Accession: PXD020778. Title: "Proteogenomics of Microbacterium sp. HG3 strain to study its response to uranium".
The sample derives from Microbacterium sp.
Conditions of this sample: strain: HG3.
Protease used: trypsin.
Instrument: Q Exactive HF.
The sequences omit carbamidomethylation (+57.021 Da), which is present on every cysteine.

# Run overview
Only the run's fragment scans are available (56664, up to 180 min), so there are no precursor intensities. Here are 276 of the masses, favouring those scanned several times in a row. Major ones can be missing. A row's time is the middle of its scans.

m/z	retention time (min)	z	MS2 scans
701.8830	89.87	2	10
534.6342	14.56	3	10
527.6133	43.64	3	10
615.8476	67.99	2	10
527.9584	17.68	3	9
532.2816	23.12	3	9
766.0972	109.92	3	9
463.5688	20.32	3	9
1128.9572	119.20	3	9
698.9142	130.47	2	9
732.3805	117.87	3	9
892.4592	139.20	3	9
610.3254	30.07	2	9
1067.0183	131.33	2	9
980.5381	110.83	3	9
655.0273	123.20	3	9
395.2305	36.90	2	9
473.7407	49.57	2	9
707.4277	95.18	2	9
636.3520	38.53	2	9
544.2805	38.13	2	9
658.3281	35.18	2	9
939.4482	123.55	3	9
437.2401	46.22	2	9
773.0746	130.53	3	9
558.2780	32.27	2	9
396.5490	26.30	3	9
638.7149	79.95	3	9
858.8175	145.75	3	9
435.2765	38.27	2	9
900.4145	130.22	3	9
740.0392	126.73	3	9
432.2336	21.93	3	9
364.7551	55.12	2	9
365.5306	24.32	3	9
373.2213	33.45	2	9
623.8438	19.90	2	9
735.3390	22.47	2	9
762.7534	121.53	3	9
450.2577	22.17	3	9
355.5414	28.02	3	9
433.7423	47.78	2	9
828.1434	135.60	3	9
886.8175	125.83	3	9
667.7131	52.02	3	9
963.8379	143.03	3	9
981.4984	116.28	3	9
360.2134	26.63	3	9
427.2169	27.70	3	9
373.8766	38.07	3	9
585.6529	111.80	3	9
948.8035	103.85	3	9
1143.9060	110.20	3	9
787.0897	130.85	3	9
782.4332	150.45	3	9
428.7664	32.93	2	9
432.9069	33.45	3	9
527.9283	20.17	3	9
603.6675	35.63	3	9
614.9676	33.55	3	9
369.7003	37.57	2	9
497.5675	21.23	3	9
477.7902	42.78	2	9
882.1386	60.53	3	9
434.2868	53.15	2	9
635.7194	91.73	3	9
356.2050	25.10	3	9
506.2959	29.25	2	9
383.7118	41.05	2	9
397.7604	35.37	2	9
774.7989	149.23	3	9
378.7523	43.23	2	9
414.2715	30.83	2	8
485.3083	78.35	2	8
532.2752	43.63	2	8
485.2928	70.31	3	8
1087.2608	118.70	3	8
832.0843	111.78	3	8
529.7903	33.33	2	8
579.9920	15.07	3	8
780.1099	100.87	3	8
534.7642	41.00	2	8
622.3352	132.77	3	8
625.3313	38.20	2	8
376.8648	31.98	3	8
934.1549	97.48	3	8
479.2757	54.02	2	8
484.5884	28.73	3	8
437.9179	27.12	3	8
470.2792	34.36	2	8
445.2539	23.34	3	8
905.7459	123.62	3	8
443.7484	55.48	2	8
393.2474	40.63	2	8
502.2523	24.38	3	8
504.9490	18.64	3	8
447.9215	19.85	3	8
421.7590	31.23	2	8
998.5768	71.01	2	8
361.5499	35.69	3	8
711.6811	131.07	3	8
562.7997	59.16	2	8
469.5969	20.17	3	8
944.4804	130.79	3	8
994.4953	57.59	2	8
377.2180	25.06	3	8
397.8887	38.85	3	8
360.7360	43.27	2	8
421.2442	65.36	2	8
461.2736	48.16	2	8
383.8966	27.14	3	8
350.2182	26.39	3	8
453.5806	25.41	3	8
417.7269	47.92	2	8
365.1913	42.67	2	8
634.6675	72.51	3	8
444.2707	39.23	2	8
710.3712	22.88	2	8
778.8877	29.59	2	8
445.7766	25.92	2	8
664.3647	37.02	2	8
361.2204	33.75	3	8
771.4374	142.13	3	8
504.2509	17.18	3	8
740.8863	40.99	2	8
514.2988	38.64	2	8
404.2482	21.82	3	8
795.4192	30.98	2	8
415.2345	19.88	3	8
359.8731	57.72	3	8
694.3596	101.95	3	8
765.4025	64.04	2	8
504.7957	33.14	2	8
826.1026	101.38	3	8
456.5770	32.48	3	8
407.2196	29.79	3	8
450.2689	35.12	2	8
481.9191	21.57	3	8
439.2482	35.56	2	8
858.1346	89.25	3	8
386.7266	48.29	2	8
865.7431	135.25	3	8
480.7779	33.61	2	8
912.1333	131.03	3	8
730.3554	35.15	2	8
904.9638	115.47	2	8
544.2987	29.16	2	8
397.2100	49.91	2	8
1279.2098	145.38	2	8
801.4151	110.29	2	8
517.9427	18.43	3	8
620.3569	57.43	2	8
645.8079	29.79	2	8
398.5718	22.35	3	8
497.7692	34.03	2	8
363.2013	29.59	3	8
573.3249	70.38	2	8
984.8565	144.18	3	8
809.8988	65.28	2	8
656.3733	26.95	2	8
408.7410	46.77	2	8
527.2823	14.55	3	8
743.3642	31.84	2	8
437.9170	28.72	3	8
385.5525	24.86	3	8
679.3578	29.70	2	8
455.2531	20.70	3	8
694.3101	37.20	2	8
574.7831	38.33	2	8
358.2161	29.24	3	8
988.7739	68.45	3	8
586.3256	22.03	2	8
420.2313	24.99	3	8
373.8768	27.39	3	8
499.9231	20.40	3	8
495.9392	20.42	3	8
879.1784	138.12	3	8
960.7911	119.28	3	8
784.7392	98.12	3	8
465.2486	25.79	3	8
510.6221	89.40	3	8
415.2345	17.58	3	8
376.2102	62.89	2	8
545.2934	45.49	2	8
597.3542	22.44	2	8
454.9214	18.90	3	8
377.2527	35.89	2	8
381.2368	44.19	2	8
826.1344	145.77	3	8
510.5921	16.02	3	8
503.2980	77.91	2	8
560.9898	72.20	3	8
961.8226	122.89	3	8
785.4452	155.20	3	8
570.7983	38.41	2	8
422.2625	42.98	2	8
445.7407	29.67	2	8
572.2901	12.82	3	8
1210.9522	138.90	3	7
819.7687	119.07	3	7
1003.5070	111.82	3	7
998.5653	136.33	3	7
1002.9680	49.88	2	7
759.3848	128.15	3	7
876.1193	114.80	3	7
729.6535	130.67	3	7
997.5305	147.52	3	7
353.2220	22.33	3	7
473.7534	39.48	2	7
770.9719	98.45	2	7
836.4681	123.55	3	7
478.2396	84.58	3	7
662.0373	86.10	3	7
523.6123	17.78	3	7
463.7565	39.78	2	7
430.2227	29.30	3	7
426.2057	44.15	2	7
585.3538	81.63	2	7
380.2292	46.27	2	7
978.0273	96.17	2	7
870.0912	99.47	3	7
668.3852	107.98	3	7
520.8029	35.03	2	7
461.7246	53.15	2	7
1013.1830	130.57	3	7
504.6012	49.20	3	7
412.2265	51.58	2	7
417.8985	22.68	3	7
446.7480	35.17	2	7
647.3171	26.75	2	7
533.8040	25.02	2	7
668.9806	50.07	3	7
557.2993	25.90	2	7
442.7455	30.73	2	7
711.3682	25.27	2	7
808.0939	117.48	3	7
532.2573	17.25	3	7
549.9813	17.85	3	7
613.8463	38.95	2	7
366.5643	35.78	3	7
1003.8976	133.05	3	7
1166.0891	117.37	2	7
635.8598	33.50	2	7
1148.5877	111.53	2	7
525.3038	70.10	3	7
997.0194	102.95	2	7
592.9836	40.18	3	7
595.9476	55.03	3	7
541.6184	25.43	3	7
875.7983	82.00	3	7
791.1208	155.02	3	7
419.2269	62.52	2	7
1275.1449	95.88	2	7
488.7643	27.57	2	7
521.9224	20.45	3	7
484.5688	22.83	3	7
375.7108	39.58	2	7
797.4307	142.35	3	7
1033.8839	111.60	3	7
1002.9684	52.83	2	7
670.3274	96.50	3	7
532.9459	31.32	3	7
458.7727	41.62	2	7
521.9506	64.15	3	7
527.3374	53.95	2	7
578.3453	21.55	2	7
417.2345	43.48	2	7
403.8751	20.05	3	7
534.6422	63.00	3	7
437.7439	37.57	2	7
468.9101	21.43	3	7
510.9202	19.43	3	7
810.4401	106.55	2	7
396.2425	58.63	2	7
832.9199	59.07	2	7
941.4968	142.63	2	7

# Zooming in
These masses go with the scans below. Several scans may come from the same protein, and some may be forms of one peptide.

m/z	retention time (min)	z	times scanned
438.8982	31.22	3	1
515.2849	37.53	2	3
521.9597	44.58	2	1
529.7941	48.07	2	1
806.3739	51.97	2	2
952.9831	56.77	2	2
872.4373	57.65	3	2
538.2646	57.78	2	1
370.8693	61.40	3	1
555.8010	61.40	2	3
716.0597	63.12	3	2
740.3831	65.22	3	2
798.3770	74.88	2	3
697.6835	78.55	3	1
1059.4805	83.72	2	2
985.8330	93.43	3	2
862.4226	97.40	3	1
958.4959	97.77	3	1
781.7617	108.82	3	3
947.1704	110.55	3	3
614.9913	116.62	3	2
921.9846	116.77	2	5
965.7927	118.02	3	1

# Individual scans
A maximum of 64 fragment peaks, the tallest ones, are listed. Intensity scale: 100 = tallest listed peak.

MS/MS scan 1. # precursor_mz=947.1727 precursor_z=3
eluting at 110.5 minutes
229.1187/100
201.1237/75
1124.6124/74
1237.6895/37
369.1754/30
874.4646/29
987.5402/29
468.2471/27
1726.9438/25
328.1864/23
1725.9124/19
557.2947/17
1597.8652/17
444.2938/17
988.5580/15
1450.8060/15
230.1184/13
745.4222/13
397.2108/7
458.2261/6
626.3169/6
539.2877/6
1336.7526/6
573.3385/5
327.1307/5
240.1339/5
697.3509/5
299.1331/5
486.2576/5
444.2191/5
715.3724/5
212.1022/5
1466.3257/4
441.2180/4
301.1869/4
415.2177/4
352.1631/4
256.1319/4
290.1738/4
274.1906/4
Leading candidate: DLVSAASAAGTGIGAFNVIHLETAEGLVR - almost certain, 99%
From: Class II fructose-bisphosphate aldolase (NMQ05_00595, A0ACD4B6E3, Microbacterium maritypicum)
Fragment assignments:
  201.1237 a2
  229.1187 b2
  274.1906 y2
  328.1864 b3
  397.2108 b4-H2O
  415.2177 b4
  444.2938 y4
  468.2471 b5-H2O
  486.2576 b5
  539.2877 b6-H2O
  557.2947 b6
  573.3385 y5
  626.3169 b7-H2O
  697.3509 b8-H2O
  715.3724 b8
  745.4222 y7
  874.4646 y8
  987.5402 y9
  1124.6124 y10
  1237.6895 y11
  1336.7526 y12
  1450.8060 y13
  1597.8652 y14
  1725.9124 y16

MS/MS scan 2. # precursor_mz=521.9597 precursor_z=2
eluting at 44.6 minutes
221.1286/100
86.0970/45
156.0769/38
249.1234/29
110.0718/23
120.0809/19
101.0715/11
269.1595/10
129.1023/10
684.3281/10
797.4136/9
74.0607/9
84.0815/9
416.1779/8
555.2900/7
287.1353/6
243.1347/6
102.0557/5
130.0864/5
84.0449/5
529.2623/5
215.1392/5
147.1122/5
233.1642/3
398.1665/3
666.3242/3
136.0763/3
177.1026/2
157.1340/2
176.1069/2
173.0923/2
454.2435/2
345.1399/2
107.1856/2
Leading candidate: no peptide assigned

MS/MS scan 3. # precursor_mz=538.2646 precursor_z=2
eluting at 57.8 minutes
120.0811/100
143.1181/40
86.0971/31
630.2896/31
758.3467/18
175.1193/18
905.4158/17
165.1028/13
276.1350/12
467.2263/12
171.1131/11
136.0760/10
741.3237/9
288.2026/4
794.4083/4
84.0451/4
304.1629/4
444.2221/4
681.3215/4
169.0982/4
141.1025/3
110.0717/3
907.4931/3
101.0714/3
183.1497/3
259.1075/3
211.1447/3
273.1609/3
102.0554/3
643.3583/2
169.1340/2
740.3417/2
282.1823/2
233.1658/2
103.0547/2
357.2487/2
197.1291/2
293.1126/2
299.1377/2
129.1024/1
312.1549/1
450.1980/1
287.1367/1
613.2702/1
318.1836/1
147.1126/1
Leading candidate: GLFQYYER - almost certain, 99%
From: UvrABC system protein A (uvrA, A0AAJ5VDV8, Microbacterium maritypicum)
Fragment assignments:
  84.0451 imm(E-H2O)
  86.0971 imm(L/I)
  101.0714 imm(Q)
  102.0554 imm(E)
  120.0811 imm(F)
  136.0760 imm(Y)
  143.1181 a2
  171.1131 b2
  175.1193 y1
  276.1350 int. FQ
  287.1367 y2-NH3
  293.1126 int. YE
  304.1629 y2
  318.1836 b3
  450.1980 y3-NH3
  467.2263 y3
  630.2896 y4
  740.3417 y5-H2O
  741.3237 y5-NH3
  758.3467 y5
  905.4158 y6

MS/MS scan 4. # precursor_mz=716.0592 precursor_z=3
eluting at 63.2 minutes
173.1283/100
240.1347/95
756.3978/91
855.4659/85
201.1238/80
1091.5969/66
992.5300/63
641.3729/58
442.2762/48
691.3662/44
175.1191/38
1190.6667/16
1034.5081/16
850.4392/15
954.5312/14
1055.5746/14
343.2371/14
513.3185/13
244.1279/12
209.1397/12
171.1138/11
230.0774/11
Leading candidate: VTGLDNLDKVVHVDQAPIGR - almost certain, 99%
From: UvrABC system protein A (uvrA, A0AAJ5VDV8, Microbacterium maritypicum)
Fragment assignments:
  171.1138 int. GL
  173.1283 a2
  175.1191 y1
  201.1238 b2
  230.0774 int. DN
  240.1347 b3-H2O
  244.1279 int. DK
  442.2762 y4
  513.3185 y5
  641.3729 y6
  756.3978 y7
  855.4659 y8
  992.5300 y9
  1055.5746 b10
  1091.5969 y10
  1190.6667 y11

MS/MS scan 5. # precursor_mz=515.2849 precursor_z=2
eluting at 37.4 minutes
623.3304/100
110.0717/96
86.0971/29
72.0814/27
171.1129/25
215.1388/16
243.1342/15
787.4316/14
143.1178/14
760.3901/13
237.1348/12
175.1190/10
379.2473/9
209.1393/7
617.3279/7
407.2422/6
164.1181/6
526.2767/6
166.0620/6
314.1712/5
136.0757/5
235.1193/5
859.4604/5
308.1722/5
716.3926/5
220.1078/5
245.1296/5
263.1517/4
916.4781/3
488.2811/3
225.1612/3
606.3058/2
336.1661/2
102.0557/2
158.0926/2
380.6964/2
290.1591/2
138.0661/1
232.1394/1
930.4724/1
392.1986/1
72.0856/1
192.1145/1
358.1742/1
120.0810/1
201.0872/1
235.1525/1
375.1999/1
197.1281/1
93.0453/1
Leading candidate: LEAVEIAER - almost certain, 98%
Fragment assignments:
  72.0814 imm(V)
  86.0971 imm(L/I)
  102.0557 imm(E)
  158.0926 y1-NH3
  175.1190 y1
  215.1388 a2
  243.1342 b2
  314.1712 b3
  358.1742 y3-NH3
  375.1999 y3
  488.2811 y4
  617.3279 y5
  716.3926 y6
  787.4316 y7
  916.4781 y8
Probably co-isolated: VAVHPFFGR, 2+, precursor 515.28. Ions: b2 171.1129, y2 232.1394, b4 407.2422, y4 526.2767, y5 623.3304, y6 760.3901, y7 859.4604

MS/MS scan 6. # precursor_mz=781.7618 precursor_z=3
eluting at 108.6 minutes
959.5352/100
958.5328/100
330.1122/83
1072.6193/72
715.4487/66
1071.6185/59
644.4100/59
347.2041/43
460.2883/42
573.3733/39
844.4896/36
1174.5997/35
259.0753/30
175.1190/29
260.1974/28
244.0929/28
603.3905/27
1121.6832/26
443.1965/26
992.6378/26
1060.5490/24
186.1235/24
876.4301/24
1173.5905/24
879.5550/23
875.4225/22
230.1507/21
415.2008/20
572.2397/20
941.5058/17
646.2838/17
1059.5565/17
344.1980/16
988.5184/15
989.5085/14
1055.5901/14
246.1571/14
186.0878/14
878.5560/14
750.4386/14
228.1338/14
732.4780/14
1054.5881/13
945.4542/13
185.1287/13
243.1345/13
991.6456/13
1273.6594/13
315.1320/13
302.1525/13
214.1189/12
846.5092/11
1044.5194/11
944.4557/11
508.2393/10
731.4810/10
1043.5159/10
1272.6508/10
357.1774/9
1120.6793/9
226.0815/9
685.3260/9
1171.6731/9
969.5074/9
Leading candidate: KTPGFTGADLANVLNEAALLTAR - almost certain, 99%
From: ATP-dependent zinc metalloprotease FtsH (ftsH, A0ACD4B7K3, Microbacterium maritypicum)
Fragment assignments:
  175.1190 y1
  230.1507 b2
  244.0929 int. GAD
  246.1571 y2
  302.1525 int. PGF
  315.1320 int. NEA
  347.2041 y3
  357.1774 int. LNE
  460.2883 y4
  573.3733 y5
  644.4100 y6
  715.4487 y7
  844.4896 y8
  875.4225 b9
  876.4301 b9 isotope
  941.5058 y9-NH3
  958.5328 y9
  959.5352 y9 isotope
  988.5184 b10
  1054.5881 y10-NH3
  1055.5901 y10-NH3 isotope
  1059.5565 b11
  1071.6185 y10
  1072.6193 y10 isotope
  1173.5905 b12
  1174.5997 b12 isotope
  1272.6508 b13
  1273.6594 b13 isotope

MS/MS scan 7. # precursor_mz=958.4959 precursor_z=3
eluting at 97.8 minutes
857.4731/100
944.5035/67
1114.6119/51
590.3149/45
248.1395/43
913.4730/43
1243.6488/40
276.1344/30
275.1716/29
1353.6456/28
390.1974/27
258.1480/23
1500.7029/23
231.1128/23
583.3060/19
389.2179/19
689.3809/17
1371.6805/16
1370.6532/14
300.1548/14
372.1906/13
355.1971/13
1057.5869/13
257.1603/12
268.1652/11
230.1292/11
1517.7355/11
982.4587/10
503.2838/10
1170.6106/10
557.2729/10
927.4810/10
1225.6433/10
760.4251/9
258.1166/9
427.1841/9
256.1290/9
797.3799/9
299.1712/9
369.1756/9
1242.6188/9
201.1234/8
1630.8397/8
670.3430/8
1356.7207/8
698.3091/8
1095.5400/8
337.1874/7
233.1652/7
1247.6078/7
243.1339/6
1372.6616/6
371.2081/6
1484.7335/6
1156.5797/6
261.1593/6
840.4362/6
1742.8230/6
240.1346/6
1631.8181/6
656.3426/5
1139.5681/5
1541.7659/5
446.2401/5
Leading candidate: QFLGQVDRPDVDFIEGLSPAVSIDQK - almost certain, 99%
From: UvrABC system protein A (uvrA, A0AAJ5VDV8, Microbacterium maritypicum)
Fragment assignments:
  201.1234 int. LS
  233.1652 int. FL-CO
  243.1339 int. IE
  248.1395 a2
  256.1290 int. SPA
  257.1603 y2-H2O
  258.1480 y2-NH3
  261.1593 int. FL
  268.1652 int. PAV
  275.1716 y2
  276.1344 b2
  299.1712 int. LGQ
  300.1548 int. IEG
  355.1971 int. GLSP
  371.2081 b3-H2O
  372.1906 b3-NH3
  389.2179 b3
  390.1974 y3
  427.1841 int. PDVD
  446.2401 b4
  503.2838 y4
  557.2729 b5-NH3
  583.3060 int. PAVSID
  590.3149 y5
  656.3426 b6-NH3
  689.3809 y6
  760.4251 y7
  840.4362 y8-NH3
  857.4731 y8
  927.4810 b8-NH3
  944.5035 b8
  1057.5869 y10
  1114.6119 y11
  1156.5797 b10
  1225.6433 y12-H2O
  1243.6488 y12
  1353.6456 b12-NH3
  1356.7207 y13
  1370.6532 b12
  1500.7029 b13-NH3
  1517.7355 b13
  1630.8397 b14
  1742.8230 b15-NH3

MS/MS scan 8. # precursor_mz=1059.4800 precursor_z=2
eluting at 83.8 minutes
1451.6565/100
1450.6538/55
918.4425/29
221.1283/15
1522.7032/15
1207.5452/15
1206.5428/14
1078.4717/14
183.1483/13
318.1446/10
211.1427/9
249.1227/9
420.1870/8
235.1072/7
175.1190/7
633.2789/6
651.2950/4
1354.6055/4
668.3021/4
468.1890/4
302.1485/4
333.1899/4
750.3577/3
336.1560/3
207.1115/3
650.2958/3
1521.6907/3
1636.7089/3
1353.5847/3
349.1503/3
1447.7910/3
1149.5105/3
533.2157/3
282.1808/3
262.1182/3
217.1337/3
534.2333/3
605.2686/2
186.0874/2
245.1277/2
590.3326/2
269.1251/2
Leading candidate: TFSFNAPFGACPACSGLGTR - almost certain, 99%
From: UvrABC system protein A (uvrA, A0AAJ5VDV8, Microbacterium maritypicum)
Fragment assignments:
  175.1190 y1
  186.0874 int. NA
  207.1115 int. FS-CO
  217.1337 int. PF-CO
  221.1283 a2
  235.1072 int. FS
  245.1277 int. PF
  249.1227 b2
  262.1182 int. FN
  302.1485 int. PFG
  318.1446 b3-H2O
  333.1899 y3
  336.1560 b3
  349.1503 int. SFN
  420.1870 int. SFNA
  533.2157 int. PFGAC
  590.3326 y6
  650.2958 b6-H2O
  668.3021 b6
  750.3577 y7
  918.4425 y9
  1078.4717 y10
  1149.5105 y11
  1206.5428 y12
  1207.5452 y12 isotope
  1353.5847 y13
  1450.6538 y14
  1521.6907 y15

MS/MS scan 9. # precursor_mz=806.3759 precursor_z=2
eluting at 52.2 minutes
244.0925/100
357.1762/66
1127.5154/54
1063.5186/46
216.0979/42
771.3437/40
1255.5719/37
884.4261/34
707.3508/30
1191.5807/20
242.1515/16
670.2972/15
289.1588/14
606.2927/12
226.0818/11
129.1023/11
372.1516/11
Leading candidate: NELQDQLTYAM(ox)GGR - almost certain, 99%
From: ATP-dependent zinc metalloprotease FtsH (ftsH, A0ACD4B7K3, Microbacterium maritypicum)
Fragment assignments:
  216.0979 a2
  226.0818 b2-H2O
  242.1515 int. LQ
  244.0925 b2
  289.1588 y3
  357.1762 b3
  372.1516 int. QDQ
  670.2972 y6
  707.3508 y7-CH4SO
  771.3437 y7
  884.4261 y8
  1063.5186 y10-CH4SO
  1127.5154 y10
  1191.5807 y11-CH4SO
  1255.5719 y11

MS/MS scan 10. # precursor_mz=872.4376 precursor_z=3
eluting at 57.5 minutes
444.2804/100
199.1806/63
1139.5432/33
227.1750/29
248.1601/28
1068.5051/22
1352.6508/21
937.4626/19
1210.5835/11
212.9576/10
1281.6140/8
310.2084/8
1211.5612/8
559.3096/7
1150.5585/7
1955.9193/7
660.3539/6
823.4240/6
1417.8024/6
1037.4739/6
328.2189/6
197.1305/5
Leading candidate: LITAYHEGGHALAAAAMNYTDPVTK - almost certain, 99%
From: ATP-dependent zinc metalloprotease FtsH (ftsH, A0ACD4B7K3, Microbacterium maritypicum)
Fragment assignments:
  197.1305 int. PV
  199.1806 a2
  227.1750 b2
  248.1601 y2
  310.2084 b3-H2O
  328.2189 b3
  444.2804 y4
  559.3096 y5
  660.3539 y6
  823.4240 y7
  937.4626 y8
  1068.5051 y9
  1139.5432 y10
  1150.5585 b11
  1210.5835 y11
  1281.6140 y12
  1352.6508 y13
  1955.9193 b19

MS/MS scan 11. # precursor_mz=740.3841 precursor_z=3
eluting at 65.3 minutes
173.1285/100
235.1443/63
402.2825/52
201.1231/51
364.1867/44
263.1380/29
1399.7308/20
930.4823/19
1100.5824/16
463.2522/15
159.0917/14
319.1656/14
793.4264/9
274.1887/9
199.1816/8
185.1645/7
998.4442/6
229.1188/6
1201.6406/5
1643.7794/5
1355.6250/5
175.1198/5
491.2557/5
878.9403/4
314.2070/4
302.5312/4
Leading candidate: SIYVLDEPTTGLHFEDVRK - almost certain, 99%
From: UvrABC system protein A (uvrA, A0AAJ5VDV8, Microbacterium maritypicum)
Fragment assignments:
  173.1285 a2
  201.1231 b2
  229.1188 int. LD
  235.1443 int. YV-CO
  263.1380 int. YV
  364.1867 b3
  402.2825 y3
  463.2522 b4
  793.4264 y6
  878.9403 y15++
  930.4823 y7
  1100.5824 y9
  1201.6406 y10
  1399.7308 y12
  1643.7794 y14

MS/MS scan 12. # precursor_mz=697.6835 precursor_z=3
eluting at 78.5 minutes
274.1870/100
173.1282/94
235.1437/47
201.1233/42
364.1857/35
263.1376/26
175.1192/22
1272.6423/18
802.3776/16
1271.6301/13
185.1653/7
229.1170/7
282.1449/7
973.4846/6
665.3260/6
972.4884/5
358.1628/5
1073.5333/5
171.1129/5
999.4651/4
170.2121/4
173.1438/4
Against scan 11, this peptide measures about 128.10 Da lighter. Recurring here: scan 11's b2 and b3. Moved by the same mass: that scan's y3 to 274.1870 (y2 here), y6 to 665.3260 (y5 here), y7 to 802.3776 (y6 here), y9 to 972.4884 (y8 here), y10 to 1073.5333 (y9 here).
Leading candidate: SIYVLDEPTTGLHFEDVR - almost certain, 99%
From: UvrABC system protein A (uvrA, A0AAJ5VDV8, Microbacterium maritypicum)
Fragment assignments:
  171.1129 int. GL
  173.1282 a2
  175.1192 y1
  201.1233 b2
  229.1170 int. LD
  235.1437 int. YV-CO
  263.1376 int. YV
  274.1870 y2
  358.1628 int. LDE
  364.1857 b3
  665.3260 y5
  802.3776 y6
  972.4884 y8
  973.4846 y8 isotope
  1073.5333 y9
  1271.6301 y11
  1272.6423 y11 isotope

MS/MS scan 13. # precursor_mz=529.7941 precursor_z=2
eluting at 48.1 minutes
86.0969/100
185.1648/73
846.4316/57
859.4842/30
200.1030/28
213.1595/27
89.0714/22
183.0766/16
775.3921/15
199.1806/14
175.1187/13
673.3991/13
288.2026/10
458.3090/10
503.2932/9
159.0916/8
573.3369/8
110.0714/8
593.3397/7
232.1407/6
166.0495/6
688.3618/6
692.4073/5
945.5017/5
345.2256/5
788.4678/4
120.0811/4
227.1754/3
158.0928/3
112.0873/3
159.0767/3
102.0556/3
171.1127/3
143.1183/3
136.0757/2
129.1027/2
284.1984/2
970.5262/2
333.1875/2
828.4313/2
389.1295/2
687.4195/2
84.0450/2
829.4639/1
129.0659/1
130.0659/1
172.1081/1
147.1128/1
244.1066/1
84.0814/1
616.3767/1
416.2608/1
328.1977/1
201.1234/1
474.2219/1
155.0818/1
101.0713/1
Leading candidate: LVASDDILGR - almost certain, 99%
From: UvrABC system protein A (uvrA, A0AAJ5VDV8, Microbacterium maritypicum)
Fragment assignments:
  86.0969 imm(L/I)
  112.0873 imm(R-NH3)
  143.1183 int. VA-CO
  158.0928 y1-NH3
  159.0767 int. AS
  171.1127 int. VA
  175.1187 y1
  185.1648 a2
  199.1806 int. IL-CO
  213.1595 b2
  227.1754 int. IL
  232.1407 y2
  284.1984 b3
  328.1977 y3-NH3
  345.2256 y3
  389.1295 int. ASDD
  458.3090 y4
  573.3369 y5
  688.3618 y6
  775.3921 y7
  828.4313 y8-H2O
  846.4316 y8
  945.5017 y9

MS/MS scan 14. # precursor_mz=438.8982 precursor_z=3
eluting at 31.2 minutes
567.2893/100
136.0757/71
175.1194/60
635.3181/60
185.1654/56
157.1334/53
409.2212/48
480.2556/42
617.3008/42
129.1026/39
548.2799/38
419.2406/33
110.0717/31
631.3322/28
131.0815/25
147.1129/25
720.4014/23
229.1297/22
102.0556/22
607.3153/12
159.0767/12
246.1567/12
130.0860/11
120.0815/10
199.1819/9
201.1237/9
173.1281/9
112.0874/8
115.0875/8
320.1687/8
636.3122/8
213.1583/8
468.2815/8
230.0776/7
Leading candidate: RYVESLSAYAR - almost certain, 99%
From: UvrABC system protein A (uvrA, A0AAJ5VDV8, Microbacterium maritypicum)
Fragment assignments:
  102.0556 imm(E)
  112.0874 imm(R-NH3)
  131.0815 int. SA-CO
  136.0757 imm(Y)
  159.0767 int. SA
  173.1281 int. SL-CO
  175.1194 y1
  201.1237 int. SL
  229.1297 y2-NH3
  246.1567 y2
  320.1687 b2
  409.2212 y3
  419.2406 b3
  480.2556 y4
  548.2799 b4
  567.2893 y5
  617.3008 b5-H2O
  635.3181 b5

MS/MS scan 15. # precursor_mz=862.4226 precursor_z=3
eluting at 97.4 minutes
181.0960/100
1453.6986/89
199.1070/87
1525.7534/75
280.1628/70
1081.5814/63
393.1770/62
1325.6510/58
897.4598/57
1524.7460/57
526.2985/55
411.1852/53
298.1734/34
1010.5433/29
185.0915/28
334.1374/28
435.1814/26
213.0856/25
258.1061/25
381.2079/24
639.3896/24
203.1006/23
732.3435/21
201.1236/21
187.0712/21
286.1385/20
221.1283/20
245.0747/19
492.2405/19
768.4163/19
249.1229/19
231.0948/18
Leading candidate: ETPTVTFADVAGADEAIEELHEIK - highly likely, 90%
From: ATP-dependent zinc metalloprotease FtsH (ftsH, A0ACD4B7K3, Microbacterium maritypicum)
Fragment assignments:
  181.0960 int. TP-H2O
  187.0712 int. AD
  199.1070 int. TP
  201.1236 int. TV
  203.1006 a2
  213.0856 b2-H2O
  221.1283 int. TF-CO
  231.0948 b2
  245.0747 int. DE
  249.1229 int. TF
  280.1628 int. PTV-H2O
  286.1385 int. ADV
  298.1734 int. PTV
  334.1374 int. FAD
  411.1852 b4-H2O
  435.1814 int. TFAD
  526.2985 y4
  639.3896 y5
  768.4163 y6
  897.4598 y7
  1010.5433 y8
  1081.5814 y9
  1325.6510 y11
  1453.6986 y13
  1524.7460 y14
  1525.7534 y14 isotope

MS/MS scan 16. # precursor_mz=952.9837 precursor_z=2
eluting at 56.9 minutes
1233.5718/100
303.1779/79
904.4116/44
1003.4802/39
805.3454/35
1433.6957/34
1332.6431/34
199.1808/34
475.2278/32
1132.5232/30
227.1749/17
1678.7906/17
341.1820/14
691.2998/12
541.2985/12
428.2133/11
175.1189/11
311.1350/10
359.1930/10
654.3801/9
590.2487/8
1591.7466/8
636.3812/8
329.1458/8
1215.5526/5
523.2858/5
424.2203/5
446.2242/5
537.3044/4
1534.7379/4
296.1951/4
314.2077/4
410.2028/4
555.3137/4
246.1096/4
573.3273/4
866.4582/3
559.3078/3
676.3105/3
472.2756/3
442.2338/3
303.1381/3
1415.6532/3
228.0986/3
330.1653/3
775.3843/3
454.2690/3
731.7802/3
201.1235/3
Leading candidate: LLSGTTVTEVVNTDGDQR - almost certain, 99%
From: ATP-dependent zinc metalloprotease FtsH (ftsH, A0ACD4B7K3, Microbacterium maritypicum)
Fragment assignments:
  175.1189 y1
  199.1808 a2
  201.1235 int. LS
  227.1749 b2
  228.0986 int. SGT-H2O
  246.1096 int. SGT
  296.1951 b3-H2O
  303.1779 y2
  314.2077 b3
  330.1653 int. VTE
  359.1930 int. LSGT
  454.2690 b5-H2O
  472.2756 b5
  475.2278 y4
  555.3137 b6-H2O
  573.3273 b6
  590.2487 y5
  654.3801 b7-H2O
  691.2998 y6
  805.3454 y7
  904.4116 y8
  1003.4802 y9
  1132.5232 y10
  1215.5526 y11-H2O
  1233.5718 y11
  1332.6431 y12
  1433.6957 y13
  1534.7379 y14
  1591.7466 y15
  1678.7906 y16

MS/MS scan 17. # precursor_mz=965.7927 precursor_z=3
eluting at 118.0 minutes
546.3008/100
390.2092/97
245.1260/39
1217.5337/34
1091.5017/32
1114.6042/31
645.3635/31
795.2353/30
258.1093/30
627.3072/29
Leading candidate: AVAGEAGAPFYSISGSDFVEM(ox)FVGVGASR picked at isotope +1 - about even, 60%
From: ATP-dependent zinc metalloprotease FtsH (ftsH, A0ACD4B7K3, Microbacterium maritypicum), if the peptide is right
Fragment assignments:
  245.1260 y2-NH3
  258.1093 int. AGE
  390.2092 y4
  546.3008 y6
  627.3072 b8
  645.3635 y7

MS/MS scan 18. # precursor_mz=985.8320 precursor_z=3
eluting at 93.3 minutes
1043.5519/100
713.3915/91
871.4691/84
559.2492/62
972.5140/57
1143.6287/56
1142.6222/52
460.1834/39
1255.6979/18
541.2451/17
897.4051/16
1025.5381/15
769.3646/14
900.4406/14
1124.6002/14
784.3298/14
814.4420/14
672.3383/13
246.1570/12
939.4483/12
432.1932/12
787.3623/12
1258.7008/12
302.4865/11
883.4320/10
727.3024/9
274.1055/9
Leading candidate: SADWVIDLGPEGGSGGGQIIATGTPEQIAR picked at isotope +3 - about even, 45% / SADWVIDLGPEGGSGGGQILATGTPEQIAR picked at isotope +3 - about even, 45%
Leucine and isoleucine cannot be told apart here.
From: UvrABC system protein A (uvrA, A0AAJ5VDV8, Microbacterium maritypicum)
Fragment assignments, assuming the first:
  246.1570 y2
  274.1055 b3
  460.1834 b4
  541.2451 b5-H2O
  559.2492 b5
  672.3383 b6
  713.3915 y6
  769.3646 b7-H2O
  787.3623 b7
  814.4420 y7
  871.4691 y8
  900.4406 b8
  939.4483 b9-H2O
  972.5140 y9
  1025.5381 y10-H2O
  1043.5519 y10

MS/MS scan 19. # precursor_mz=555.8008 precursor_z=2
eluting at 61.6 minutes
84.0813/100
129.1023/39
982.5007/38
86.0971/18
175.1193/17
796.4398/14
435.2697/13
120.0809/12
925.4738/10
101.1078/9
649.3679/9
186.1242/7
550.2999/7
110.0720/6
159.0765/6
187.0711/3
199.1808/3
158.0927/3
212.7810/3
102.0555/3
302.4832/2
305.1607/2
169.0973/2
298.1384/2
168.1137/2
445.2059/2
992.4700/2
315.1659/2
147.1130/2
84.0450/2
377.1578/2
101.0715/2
Leading candidate: KGEFVDLFR - almost certain, 99%
From: UvrABC system protein A (uvrA, A0AAJ5VDV8, Microbacterium maritypicum)
Fragment assignments:
  84.0450 imm(E-H2O)
  84.0813 imm(K-NH3)
  86.0971 imm(L/I)
  101.1078 a1
  102.0555 imm(E)
  120.0809 imm(F)
  158.0927 y1-NH3
  159.0765 int. GE-CO
  168.1137 b2-H2O
  169.0973 b2-NH3
  175.1193 y1
  186.1242 b2
  187.0711 int. GE
  298.1384 b3-NH3
  305.1607 y2-NH3
  315.1659 b3
  435.2697 y3
  445.2059 b4-NH3
  550.2999 y4
  649.3679 y5
  796.4398 y6
  925.4738 y7
  982.5007 y8

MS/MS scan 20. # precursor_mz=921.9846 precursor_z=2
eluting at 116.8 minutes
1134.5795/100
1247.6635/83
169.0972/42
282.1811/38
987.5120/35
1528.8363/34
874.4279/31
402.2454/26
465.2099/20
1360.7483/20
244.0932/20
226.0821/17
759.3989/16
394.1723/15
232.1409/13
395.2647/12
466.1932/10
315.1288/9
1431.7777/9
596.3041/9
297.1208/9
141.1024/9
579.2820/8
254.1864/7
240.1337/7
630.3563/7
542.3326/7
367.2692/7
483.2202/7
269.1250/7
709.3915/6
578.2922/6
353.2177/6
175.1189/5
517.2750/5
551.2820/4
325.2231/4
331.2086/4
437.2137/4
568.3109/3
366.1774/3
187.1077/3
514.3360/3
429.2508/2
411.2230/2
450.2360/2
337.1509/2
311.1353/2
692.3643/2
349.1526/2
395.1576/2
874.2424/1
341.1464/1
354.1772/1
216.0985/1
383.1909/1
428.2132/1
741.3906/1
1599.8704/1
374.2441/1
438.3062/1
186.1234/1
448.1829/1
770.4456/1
Leading candidate: ENAPAIIFIDEIDAVGR - almost certain, 99%
From: ATP-dependent zinc metalloprotease FtsH (ftsH, A0ACD4B7K3, Microbacterium maritypicum)
Fragment assignments:
  141.1024 int. AP-CO
  169.0972 int. AP
  175.1189 y1
  216.0985 a2
  226.0821 b2-H2O
  232.1409 y2
  240.1337 int. APA
  244.0932 b2
  282.1811 int. PAI
  297.1208 b3-H2O
  315.1288 b3
  331.2086 y3
  353.2177 int. APAI
  354.1772 int. NAPA
  374.2441 int. IIF
  394.1723 b4-H2O
  395.1576 b4-NH3
  395.2647 int. PAII
  402.2454 y4
  465.2099 b5-H2O
  466.1932 b5-NH3
  483.2202 b5
  517.2750 y5
  542.3326 int. PAIIF
  568.3109 a6
  578.2922 b6-H2O
  579.2820 b6-NH3
  596.3041 b6
  630.3563 y6
  692.3643 b7-NH3
  709.3915 b7
  741.3906 y7-H2O
  759.3989 y7
  874.4279 y8
  987.5120 y9
  1134.5795 y10
  1247.6635 y11
  1360.7483 y12
  1431.7777 y13
  1528.8363 y14
  1599.8704 y15

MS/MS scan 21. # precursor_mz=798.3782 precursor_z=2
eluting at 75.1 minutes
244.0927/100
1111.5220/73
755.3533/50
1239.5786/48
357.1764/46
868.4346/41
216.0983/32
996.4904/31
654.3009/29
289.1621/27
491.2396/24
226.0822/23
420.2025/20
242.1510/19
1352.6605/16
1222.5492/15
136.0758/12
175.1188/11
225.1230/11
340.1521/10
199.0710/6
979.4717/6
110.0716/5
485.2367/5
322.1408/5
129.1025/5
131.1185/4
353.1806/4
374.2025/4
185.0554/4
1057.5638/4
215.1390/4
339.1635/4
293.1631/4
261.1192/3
Compared with scan 9, the neutral mass is about 16.00 Da lighter. The peaks in common include that scan's b2, b3 and y3. Moved by the same mass: scan 9's y6 to 654.3009, y7 to 755.3533, y8 to 868.4346, y10 to 1111.5220, y11 to 1239.5786.
Leading candidate: NELQDQLTYAMGGR - almost certain, 99%
From: ATP-dependent zinc metalloprotease FtsH (ftsH, A0ACD4B7K3, Microbacterium maritypicum)
Fragment assignments:
  136.0758 imm(Y)
  175.1188 y1
  215.1390 int. LT
  216.0983 a2
  226.0822 b2-H2O
  242.1510 int. LQ
  244.0927 b2
  289.1621 y3
  339.1635 b3-H2O
  340.1521 b3-NH3
  357.1764 b3
  420.2025 y4
  485.2367 b4
  491.2396 y5
  654.3009 y6
  755.3533 y7
  868.4346 y8
  979.4717 y9-NH3
  996.4904 y9
  1111.5220 y10
  1222.5492 y11-NH3
  1239.5786 y11
  1352.6605 y12

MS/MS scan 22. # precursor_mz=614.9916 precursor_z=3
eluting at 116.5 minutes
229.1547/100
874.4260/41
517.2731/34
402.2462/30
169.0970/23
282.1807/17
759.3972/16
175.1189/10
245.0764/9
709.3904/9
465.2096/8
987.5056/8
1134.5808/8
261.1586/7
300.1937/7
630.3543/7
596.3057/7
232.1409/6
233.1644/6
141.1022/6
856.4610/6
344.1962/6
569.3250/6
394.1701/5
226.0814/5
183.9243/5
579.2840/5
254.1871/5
The same neutral mass as scan 20, at another charge and at about the same time. Shared peaks include that scan's y2, y4, y5, y6, y7, y8, y9 and y10.
Leading candidate: ENAPAIIFIDEIDAVGR - almost certain, 99%
From: ATP-dependent zinc metalloprotease FtsH (ftsH, A0ACD4B7K3, Microbacterium maritypicum)
Fragment assignments:
  141.1022 int. AP-CO
  169.0970 int. AP
  175.1189 y1
  226.0814 b2-H2O
  232.1409 y2
  233.1644 int. IF-CO
  245.0764 int. DE
  261.1586 int. IF
  282.1807 int. PAI
  394.1701 b4-H2O
  402.2462 y4
  465.2096 b5-H2O
  517.2731 y5
  579.2840 b6-NH3
  596.3057 b6
  630.3543 y6
  709.3904 b7
  759.3972 y7
  856.4610 b8
  874.4260 y8
  987.5056 y9
  1134.5808 y10

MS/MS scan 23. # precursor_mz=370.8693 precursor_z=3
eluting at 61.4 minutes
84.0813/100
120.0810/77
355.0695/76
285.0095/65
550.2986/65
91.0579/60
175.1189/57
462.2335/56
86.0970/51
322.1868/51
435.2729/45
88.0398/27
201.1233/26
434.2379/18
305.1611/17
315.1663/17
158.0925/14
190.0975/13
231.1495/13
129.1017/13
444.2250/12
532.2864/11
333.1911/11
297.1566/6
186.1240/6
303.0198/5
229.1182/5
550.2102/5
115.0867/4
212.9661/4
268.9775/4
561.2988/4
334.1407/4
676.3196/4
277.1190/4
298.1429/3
The same neutral mass as scan 19, at another charge and at about the same time. Recurring here: that scan's b2, b3, y1, y3 and y4.
Leading candidate: KGEFVDLFR - almost certain, 99%
From: UvrABC system protein A (uvrA, A0AAJ5VDV8, Microbacterium maritypicum)
Fragment assignments:
  84.0813 imm(K-NH3)
  86.0970 imm(L/I)
  88.0398 imm(D)
  120.0810 imm(F)
  158.0925 y1-NH3
  175.1189 y1
  186.1240 b2
  201.1233 int. DL-CO
  229.1182 int. DL
  277.1190 int. EF
  297.1566 b3-H2O
  298.1429 b3-NH3
  305.1611 y2-NH3
  315.1663 b3
  322.1868 y2
  334.1407 int. GEF
  434.2379 a4
  435.2729 y3
  444.2250 b4-H2O
  462.2335 b4
  532.2864 y4-H2O
  550.2986 y4
  561.2988 b5

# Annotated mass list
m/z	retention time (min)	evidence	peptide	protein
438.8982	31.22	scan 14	RYVESLSAYAR	uvrA
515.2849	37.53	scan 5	LEAVEIAER	-
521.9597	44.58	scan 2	unknown	-
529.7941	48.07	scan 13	LVASDDILGR	uvrA
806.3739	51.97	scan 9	NELQDQLTYAM(ox)GGR	ftsH
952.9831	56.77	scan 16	LLSGTTVTEVVNTDGDQR	ftsH
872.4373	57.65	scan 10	LITAYHEGGHALAAAAMNYTDPVTK	ftsH
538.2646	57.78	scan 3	GLFQYYER	uvrA
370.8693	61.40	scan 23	KGEFVDLFR	uvrA
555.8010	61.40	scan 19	KGEFVDLFR	uvrA
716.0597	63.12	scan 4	VTGLDNLDKVVHVDQAPIGR	uvrA
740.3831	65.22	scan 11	SIYVLDEPTTGLHFEDVRK	uvrA
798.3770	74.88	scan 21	NELQDQLTYAMGGR	ftsH
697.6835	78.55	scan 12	SIYVLDEPTTGLHFEDVR	uvrA
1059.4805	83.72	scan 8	TFSFNAPFGACPACSGLGTR	uvrA
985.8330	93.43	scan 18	SADWVIDLGPEGGSGGGQIIATGTPEQIAR picked at isotope +3 (I or L uncertain)	uvrA
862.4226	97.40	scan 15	ETPTVTFADVAGADEAIEELHEIK	ftsH
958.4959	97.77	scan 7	QFLGQVDRPDVDFIEGLSPAVSIDQK	uvrA
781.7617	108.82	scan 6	KTPGFTGADLANVLNEAALLTAR	ftsH
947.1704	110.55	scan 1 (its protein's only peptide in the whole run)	DLVSAASAAGTGIGAFNVIHLETAEGLVR	Class II fructose-bisphosphate aldolase (A0ACD4B6E3) (rests on one peptide)
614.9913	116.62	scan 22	ENAPAIIFIDEIDAVGR	ftsH
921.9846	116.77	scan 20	ENAPAIIFIDEIDAVGR	ftsH
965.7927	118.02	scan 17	AVAGEAGAPFYSISGSDFVEM(ox)FVGVGASR picked at isotope +1 (uncertain)	ftsH, if the peptide is right

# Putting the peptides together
- Scans 3, 4, 7, 8, 11, 12, 13, 14, 18, 19 and 23: 10 peptides of UvrABC system protein A (uvrA, A0AAJ5VDV8, Microbacterium maritypicum). These scans cover residues 60-96, 167-175, 215-224, 277-296, 326-333, 688-707, 864-882 and 909-938 of its 962 residues.
- Scans 6, 9, 10, 15, 16, 20, 21 and 22: 6 peptides of ATP-dependent zinc metalloprotease FtsH (ftsH, A0ACD4B7K3, Microbacterium maritypicum). These scans cover residues 45-62, 157-180, 254-270, 364-386, 421-445 and 472-485 of its 666 residues. Scan 17 may belong here too.